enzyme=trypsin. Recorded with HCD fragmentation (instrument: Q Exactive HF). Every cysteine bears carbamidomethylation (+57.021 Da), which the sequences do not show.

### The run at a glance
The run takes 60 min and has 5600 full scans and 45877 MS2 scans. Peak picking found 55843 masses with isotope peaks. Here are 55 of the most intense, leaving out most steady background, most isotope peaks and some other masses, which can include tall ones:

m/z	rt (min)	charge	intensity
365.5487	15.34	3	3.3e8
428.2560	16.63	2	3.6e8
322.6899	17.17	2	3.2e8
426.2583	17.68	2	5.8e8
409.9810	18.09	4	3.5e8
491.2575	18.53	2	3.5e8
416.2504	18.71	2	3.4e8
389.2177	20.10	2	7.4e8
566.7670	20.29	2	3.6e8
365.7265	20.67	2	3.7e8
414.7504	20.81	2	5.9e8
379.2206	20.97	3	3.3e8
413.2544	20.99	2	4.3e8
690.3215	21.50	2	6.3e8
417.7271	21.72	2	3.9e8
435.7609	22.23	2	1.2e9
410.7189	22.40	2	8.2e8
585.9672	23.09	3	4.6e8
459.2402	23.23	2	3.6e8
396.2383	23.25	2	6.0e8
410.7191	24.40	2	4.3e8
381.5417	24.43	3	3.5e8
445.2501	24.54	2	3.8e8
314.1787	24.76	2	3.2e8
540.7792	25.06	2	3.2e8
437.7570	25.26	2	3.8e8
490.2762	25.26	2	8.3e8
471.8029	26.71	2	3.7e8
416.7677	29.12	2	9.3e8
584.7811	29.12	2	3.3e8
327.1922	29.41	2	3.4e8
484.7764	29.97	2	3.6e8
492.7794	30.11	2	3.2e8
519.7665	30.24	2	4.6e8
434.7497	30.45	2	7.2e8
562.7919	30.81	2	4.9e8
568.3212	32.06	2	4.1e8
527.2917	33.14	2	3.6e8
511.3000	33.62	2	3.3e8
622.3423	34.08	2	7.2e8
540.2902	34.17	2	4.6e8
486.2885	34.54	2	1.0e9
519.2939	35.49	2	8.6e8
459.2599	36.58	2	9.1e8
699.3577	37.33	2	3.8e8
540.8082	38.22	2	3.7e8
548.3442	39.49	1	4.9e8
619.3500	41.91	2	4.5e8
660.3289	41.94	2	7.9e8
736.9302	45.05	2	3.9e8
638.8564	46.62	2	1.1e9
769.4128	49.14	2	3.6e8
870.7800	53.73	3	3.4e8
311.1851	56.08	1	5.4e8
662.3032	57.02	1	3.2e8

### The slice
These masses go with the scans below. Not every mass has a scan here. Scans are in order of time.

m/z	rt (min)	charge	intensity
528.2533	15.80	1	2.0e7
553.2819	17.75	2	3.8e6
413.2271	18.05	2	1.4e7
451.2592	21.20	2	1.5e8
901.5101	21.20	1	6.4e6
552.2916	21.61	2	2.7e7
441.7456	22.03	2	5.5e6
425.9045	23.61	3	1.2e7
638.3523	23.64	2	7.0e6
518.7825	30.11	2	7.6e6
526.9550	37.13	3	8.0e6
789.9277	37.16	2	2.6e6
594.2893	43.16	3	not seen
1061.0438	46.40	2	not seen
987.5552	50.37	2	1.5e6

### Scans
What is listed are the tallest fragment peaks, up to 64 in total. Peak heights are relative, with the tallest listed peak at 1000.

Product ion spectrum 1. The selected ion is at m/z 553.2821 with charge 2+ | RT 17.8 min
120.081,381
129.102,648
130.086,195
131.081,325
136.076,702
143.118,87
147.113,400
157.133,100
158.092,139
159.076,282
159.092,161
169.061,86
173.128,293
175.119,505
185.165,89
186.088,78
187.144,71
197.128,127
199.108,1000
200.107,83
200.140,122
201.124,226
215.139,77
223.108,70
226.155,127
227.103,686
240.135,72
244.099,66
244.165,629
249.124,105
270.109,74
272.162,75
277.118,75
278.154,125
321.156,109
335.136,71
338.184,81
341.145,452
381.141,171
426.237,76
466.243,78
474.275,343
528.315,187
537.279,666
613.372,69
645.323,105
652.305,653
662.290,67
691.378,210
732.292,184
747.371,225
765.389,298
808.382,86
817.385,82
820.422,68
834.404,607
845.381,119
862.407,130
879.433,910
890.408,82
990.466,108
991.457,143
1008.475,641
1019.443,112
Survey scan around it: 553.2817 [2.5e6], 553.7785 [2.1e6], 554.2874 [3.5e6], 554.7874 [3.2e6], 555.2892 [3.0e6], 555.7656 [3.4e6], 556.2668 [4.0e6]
Sequence: SAISGSQ(+0.98)PVMK
Confidence in the match: 95%
Alternative assignments: -
Annotated peaks: 147.11 [y(1)]; 278.15 [y(2)]; 474.28 [y(4)]; 747.37 [y(7)]; 834.40 [y(8)]; 159.08 [b(2)]; 272.16 [b(3)]; 129.10 [y(1)-H2O]; 130.09 [y(1)-NH3]; 131.08 [a(2)]; 244.17 [a(3)]

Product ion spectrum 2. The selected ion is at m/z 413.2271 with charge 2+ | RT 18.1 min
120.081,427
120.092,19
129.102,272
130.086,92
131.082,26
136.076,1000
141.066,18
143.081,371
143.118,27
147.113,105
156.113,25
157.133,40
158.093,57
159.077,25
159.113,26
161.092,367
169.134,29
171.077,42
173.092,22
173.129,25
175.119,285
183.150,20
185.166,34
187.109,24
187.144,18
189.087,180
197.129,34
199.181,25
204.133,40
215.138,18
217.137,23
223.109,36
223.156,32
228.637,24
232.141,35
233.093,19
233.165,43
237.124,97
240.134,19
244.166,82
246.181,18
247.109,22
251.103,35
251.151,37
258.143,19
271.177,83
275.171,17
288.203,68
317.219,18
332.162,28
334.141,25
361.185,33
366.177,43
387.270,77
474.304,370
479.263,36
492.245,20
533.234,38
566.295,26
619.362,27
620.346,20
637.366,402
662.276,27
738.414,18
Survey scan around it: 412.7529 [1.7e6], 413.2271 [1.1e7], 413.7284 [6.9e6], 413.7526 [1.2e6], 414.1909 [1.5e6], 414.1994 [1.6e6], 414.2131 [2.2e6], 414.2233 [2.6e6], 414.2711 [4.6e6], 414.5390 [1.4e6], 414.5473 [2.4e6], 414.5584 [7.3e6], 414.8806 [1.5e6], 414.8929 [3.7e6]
Sequence: STYSVIR
Confidence in the match: 99%
Alternative assignments: -
Annotated peaks: 175.12 [y(1)]; 288.20 [y(2)]; 387.27 [y(3)]; 474.30 [y(4)]; 637.37 [y(5)]; 738.41 [y(6)]; 189.09 [b(2)]; 158.09 [y(1)-NH3]; 271.18 [y(2)-NH3]; 619.36 [y(5)-H2O]; 171.08 [b(2)-H2O]; 334.14 [b(3)-H2O]; 161.09 [a(2)]; 159.11 [SV-CO internal]; 187.11 [SV internal]; 223.11 [YS-CO internal]; 233.09 [YS-H2O internal]; 251.10 [YS internal]; 136.08 [immonium Y]

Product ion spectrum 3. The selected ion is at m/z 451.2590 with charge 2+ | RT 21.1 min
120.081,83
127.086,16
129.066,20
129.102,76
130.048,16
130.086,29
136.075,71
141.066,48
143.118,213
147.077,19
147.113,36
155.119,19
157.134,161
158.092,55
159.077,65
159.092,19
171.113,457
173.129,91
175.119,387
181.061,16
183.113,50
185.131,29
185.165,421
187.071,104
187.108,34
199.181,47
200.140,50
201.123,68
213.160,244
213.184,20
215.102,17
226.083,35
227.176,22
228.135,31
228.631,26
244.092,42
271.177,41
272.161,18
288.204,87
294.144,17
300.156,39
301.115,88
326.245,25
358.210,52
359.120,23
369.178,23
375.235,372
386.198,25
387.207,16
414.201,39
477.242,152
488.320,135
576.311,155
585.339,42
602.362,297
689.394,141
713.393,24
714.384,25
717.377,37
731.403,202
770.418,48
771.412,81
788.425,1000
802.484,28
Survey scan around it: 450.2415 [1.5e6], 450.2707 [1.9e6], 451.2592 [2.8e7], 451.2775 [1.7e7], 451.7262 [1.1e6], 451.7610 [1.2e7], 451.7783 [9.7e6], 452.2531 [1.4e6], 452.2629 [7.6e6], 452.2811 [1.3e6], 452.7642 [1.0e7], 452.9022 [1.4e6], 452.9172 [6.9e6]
Sequence: IGENISIR
Confidence in the match: 99%
Alternative assignments: -
Annotated peaks: 175.12 [y(1)]; 288.20 [y(2)]; 375.24 [y(3)]; 488.32 [y(4)]; 602.36 [y(5)]; 731.40 [y(6)]; 788.43 [y(7)]; 171.11 [b(2)]; 300.16 [b(3)]; 414.20 [b(4)]; 158.09 [y(1)-NH3]; 271.18 [y(2)-NH3]; 358.21 [y(3)-NH3]; 585.34 [y(5)-NH3]; 713.39 [y(6)-H2O]; 714.38 [y(6)-NH3]; 770.42 [y(7)-H2O]; 143.12 [a(2)]; 272.16 [a(3)]; 159.08 [GE-CO internal]; 173.13 [IS-CO internal]; 183.11 [IS-H2O internal]; 187.07 [GE internal]; 200.14 [NI-CO internal]; 201.12 [IS internal]; 226.08 [EN-H2O internal]; 228.14 [NI internal]; 244.09 [EN internal]; 301.12 [GEN internal]

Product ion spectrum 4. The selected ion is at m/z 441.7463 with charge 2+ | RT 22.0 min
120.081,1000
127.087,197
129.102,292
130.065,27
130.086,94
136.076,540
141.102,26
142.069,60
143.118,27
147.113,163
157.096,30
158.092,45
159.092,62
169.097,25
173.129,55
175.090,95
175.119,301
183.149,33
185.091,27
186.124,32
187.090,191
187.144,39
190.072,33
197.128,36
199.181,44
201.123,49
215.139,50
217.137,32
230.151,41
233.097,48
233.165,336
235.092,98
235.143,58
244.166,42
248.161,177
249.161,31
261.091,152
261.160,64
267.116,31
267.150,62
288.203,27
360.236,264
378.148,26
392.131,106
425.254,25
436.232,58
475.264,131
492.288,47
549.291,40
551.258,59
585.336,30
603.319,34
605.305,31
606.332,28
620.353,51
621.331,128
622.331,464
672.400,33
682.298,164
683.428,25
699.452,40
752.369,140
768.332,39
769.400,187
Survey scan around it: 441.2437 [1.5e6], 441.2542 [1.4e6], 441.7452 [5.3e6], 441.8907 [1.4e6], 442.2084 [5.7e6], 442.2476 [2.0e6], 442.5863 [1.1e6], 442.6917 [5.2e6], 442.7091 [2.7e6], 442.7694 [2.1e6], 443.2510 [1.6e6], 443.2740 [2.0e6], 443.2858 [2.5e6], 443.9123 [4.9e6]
Sequence: LFFDGKR
Confidence in the match: 90%
Alternative assignments: -
Annotated peaks: 175.12 [y(1)]; 360.24 [y(3)]; 475.26 [y(4)]; 622.33 [y(5)]; 769.40 [y(6)]; 261.16 [b(2)]; 158.09 [y(1)-NH3]; 605.31 [y(5)-NH3]; 752.37 [y(6)-NH3]; 233.17 [a(2)]; 186.12 [GK internal]; 120.08 [immonium F]

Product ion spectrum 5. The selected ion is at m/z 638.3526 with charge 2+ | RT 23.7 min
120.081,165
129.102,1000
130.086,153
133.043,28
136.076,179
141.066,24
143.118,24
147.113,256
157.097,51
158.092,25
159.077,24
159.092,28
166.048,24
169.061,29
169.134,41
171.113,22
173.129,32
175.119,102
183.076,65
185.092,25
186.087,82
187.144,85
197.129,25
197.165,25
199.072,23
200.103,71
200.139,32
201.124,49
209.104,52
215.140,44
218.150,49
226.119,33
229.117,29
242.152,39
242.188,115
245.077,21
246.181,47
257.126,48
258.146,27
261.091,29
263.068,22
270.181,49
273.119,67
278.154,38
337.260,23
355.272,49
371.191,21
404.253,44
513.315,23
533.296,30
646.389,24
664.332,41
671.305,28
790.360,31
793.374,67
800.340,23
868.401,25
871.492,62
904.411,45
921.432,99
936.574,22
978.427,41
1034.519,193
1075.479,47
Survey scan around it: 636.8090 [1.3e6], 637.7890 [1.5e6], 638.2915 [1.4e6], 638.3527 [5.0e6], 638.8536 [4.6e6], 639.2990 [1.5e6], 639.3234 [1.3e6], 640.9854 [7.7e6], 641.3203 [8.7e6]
Sequence: LKLQEMESAVK
Confidence in the match: 99%
Alternative assignments: -
Annotated peaks: 147.11 [y(1)]; 246.18 [y(2)]; 404.25 [y(4)]; 533.30 [y(5)]; 664.33 [y(6)]; 793.37 [y(7)]; 921.43 [y(8)]; 1034.52 [y(9)]; 242.19 [b(2)]; 355.27 [b(3)]; 129.10 [y(1)-H2O]; 130.09 [y(1)-NH3]; 258.15 [y(5)-H2O++]; 904.41 [y(8)-NH3]; 337.26 [b(3)-H2O]; 371.19 [LQE internal]

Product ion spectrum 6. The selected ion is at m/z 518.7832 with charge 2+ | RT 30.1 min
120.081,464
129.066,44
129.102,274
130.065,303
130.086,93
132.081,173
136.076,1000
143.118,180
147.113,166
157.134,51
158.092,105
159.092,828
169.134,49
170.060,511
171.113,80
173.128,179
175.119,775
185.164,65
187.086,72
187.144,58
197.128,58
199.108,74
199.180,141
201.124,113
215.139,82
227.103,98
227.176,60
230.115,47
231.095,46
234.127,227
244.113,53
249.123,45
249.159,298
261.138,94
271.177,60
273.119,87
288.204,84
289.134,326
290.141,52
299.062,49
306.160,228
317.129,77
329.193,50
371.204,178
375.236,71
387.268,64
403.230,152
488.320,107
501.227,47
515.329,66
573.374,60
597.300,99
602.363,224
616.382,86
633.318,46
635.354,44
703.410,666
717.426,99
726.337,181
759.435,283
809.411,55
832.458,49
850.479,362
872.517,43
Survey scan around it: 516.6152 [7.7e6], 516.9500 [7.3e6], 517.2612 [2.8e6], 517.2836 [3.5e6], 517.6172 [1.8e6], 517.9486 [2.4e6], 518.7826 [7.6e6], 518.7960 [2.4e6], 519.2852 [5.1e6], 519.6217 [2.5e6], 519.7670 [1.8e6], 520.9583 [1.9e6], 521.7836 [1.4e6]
Sequence: WFTSQVIR
Confidence in the match: 99%
Alternative assignments: -
Annotated peaks: 175.12 [y(1)]; 288.20 [y(2)]; 387.27 [y(3)]; 515.33 [y(4)]; 602.36 [y(5)]; 703.41 [y(6)]; 850.48 [y(7)]; 158.09 [y(1)-NH3]; 271.18 [y(2)-NH3]; 306.16 [a(2)]; 120.08 [immonium F]; 159.09 [immonium W]

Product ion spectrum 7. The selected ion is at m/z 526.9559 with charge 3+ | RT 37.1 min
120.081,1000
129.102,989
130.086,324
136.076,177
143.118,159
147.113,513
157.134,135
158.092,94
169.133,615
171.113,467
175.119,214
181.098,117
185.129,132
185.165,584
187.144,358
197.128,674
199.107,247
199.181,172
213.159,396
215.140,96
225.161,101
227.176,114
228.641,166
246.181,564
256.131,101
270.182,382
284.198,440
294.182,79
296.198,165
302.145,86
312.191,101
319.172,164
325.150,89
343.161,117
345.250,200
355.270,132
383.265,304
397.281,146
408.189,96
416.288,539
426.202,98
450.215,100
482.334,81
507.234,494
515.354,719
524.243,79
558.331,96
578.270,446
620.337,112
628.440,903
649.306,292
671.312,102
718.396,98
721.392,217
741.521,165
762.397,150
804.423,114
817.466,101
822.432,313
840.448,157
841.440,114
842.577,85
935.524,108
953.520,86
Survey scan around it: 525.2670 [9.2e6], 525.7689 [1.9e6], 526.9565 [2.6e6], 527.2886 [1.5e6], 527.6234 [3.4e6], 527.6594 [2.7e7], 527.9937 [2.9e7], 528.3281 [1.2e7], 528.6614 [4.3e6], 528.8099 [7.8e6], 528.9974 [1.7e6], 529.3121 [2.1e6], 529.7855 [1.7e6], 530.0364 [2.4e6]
Sequence: MKPTLFVLAAGMGSR
Confidence in the match: 99%
Alternative assignments: -
Annotated peaks: 175.12 [y(1)]; 319.17 [y(3)]; 450.22 [y(4)]; 507.23 [y(5)]; 578.27 [y(6)]; 649.31 [y(7)]; 762.40 [y(8)]; 718.40 [b(6)]; 817.47 [b(7)]; 158.09 [y(1)-NH3]; 302.15 [y(3)-NH3]; 120.08 [immonium F]

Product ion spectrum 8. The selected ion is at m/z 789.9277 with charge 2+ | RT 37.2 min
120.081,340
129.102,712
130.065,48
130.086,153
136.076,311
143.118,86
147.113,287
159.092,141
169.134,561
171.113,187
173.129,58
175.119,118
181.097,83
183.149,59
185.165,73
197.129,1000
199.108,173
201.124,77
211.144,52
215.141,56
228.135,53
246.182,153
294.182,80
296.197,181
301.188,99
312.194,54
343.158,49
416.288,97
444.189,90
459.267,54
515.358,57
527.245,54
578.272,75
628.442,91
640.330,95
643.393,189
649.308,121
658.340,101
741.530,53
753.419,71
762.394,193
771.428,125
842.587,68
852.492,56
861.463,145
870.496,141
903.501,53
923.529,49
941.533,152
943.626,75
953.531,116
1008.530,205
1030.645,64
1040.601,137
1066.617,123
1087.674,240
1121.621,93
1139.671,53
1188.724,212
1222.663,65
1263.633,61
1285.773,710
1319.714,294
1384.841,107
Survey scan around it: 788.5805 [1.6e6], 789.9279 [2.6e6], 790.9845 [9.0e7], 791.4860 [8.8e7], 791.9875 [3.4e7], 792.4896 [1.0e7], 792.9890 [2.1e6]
The same neutral mass as scan 7, in a different charge state and at about the same time. The peaks in common include scan 7's y(1), y(6), y(7) and y(8).
Sequence: MKPTLFVLAAGMGSR
Confidence in the match: 99%
Alternative assignments: -
Annotated peaks: 175.12 [y(1)]; 578.27 [y(6)]; 649.31 [y(7)]; 762.39 [y(8)]; 861.46 [y(9)]; 1008.53 [y(10)]; 1121.62 [y(11)]; 1222.66 [y(12)]; 1319.71 [y(13)]; 120.08 [immonium F]

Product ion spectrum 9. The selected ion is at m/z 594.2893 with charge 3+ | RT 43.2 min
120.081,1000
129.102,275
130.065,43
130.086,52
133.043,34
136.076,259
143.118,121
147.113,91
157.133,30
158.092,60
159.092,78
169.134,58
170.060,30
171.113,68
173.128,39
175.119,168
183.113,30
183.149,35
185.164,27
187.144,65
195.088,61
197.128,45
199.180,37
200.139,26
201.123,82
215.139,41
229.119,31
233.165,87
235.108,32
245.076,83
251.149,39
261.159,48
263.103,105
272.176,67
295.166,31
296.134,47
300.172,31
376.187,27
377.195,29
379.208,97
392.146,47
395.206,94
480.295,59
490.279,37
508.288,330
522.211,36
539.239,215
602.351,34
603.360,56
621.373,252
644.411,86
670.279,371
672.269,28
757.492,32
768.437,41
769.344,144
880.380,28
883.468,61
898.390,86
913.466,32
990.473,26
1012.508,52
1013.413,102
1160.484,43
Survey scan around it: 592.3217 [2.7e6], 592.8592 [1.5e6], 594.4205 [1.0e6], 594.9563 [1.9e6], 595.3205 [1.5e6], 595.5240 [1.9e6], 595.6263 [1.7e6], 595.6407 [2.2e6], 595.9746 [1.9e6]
Sequence: HGTVLIFDEVMCGFR
Confidence in the match: 99%
Alternative assignments: -
Annotated peaks: 175.12 [y(1)]; 379.21 [y(3)]; 539.24 [y(4)]; 670.28 [y(5)]; 769.34 [y(6)]; 898.39 [y(7)]; 1013.41 [y(8)]; 1160.48 [y(9)]; 195.09 [b(2)]; 296.13 [b(3)]; 395.21 [b(4)]; 508.29 [b(5)]; 621.37 [b(6)]; 768.44 [b(7)]; 883.47 [b(8)]; 1012.51 [b(9)]; 158.09 [y(1)-NH3]; 522.21 [y(4)-NH3]; 880.38 [y(7)-H2O]; 377.20 [b(4)-H2O]; 490.28 [b(5)-H2O]; 603.36 [b(6)-H2O]; 480.30 [a(5)]; 173.13 [TV-CO internal]; 183.11 [TV-H2O internal]; 201.12 [TV internal]; 229.12 [EV internal]; 233.17 [IF-CO internal]; 235.11 [FD-CO internal]; 245.08 [DE internal]; 261.16 [IF internal]; 263.10 [FD internal]; 376.19 [IFD internal]; 392.15 [FDE internal]; 120.08 [immonium F]; 133.04 [immonium C(cam)]

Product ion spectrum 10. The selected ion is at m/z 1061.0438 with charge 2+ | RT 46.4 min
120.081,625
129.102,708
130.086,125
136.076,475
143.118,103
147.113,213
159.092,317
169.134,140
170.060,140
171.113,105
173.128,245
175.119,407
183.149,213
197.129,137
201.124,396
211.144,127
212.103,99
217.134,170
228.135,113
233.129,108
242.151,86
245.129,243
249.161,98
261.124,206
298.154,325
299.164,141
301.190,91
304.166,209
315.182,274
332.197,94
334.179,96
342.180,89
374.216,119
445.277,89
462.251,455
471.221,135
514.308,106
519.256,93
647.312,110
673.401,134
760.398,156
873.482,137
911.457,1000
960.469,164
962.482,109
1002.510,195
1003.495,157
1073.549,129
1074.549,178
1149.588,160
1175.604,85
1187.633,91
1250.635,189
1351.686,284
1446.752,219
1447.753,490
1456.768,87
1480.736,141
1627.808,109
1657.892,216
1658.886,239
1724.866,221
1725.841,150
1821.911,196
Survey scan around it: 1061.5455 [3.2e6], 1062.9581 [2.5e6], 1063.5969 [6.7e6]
Sequence: SLVPPFETTFELLQTQDR
Confidence in the match: 99%
Alternative assignments: -
Annotated peaks: 175.12 [y(1)]; 519.26 [y(4)]; 647.31 [y(5)]; 760.40 [y(6)]; 873.48 [y(7)]; 1002.51 [y(8)]; 1149.59 [y(9)]; 1250.64 [y(10)]; 1351.69 [y(11)]; 1480.74 [y(12)]; 1627.81 [y(13)]; 1724.87 [y(14)]; 1821.91 [y(15)]; 911.46 [y(15)++]; 201.12 [b(2)]; 1456.77 [b(13)-H2O]; 173.13 [a(2)]; 342.18 [PPF internal]; 120.08 [immonium F]

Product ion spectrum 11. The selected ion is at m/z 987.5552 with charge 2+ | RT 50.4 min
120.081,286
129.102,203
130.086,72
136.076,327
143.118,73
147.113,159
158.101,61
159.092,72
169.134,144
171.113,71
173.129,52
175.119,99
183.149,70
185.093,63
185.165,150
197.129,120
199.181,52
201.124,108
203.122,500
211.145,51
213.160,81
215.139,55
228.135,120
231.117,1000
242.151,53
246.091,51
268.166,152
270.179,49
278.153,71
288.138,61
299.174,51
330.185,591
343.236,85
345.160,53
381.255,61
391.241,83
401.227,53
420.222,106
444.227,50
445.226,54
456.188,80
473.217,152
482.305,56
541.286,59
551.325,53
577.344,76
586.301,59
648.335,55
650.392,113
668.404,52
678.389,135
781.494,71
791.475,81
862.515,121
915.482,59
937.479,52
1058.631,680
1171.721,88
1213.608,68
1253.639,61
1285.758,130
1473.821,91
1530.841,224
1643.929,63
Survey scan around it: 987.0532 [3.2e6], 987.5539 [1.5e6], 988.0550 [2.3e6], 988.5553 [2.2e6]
Sequence: MVVIGGMNLPVALTSVLMK at M+1
Confidence in the match: 99%
Alternative assignments: -
Annotated peaks: 147.11 [y(1)]; 278.15 [y(2)]; 391.24 [y(3)]; 577.34 [y(5)]; 678.39 [y(6)]; 791.48 [y(7)]; 862.52 [y(8)]; 1058.63 [y(10)]; 1171.72 [y(11)]; 1285.76 [y(12)]; 1473.82 [y(14)]; 1530.84 [y(15)]; 1643.93 [y(16)]; 231.12 [b(2)]; 330.19 [b(3)]; 915.48 [b(9)]; 129.10 [y(1)-H2O]; 130.09 [y(1)-NH3]; 203.12 [a(2)]; 143.12 [IG-CO internal]; 169.13 [PV-CO internal]; 171.11 [IG internal]; 183.15 [LP-CO internal]; 185.17 [VI-CO internal]; 197.13 [PV internal]; 211.15 [LP internal]; 213.16 [VI internal]; 215.14 [LT internal]; 228.14 [NL internal]; 246.09 [MN internal]; 268.17 [PVA internal]

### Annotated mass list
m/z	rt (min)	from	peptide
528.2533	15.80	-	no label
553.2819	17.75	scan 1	SAISGSQ(+0.98)PVMK
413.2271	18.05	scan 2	STYSVIR
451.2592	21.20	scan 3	IGENISIR
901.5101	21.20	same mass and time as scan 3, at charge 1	IGENISIR
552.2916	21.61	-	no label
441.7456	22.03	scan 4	LFFDGKR
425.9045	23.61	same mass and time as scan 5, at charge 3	LKLQEMESAVK
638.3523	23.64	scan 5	LKLQEMESAVK
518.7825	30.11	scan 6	WFTSQVIR
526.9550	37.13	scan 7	MKPTLFVLAAGMGSR
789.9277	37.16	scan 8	MKPTLFVLAAGMGSR
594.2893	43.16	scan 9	HGTVLIFDEVMCGFR
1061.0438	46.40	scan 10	SLVPPFETTFELLQTQDR
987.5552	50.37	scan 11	MVVIGGMNLPVALTSVLMK at M+1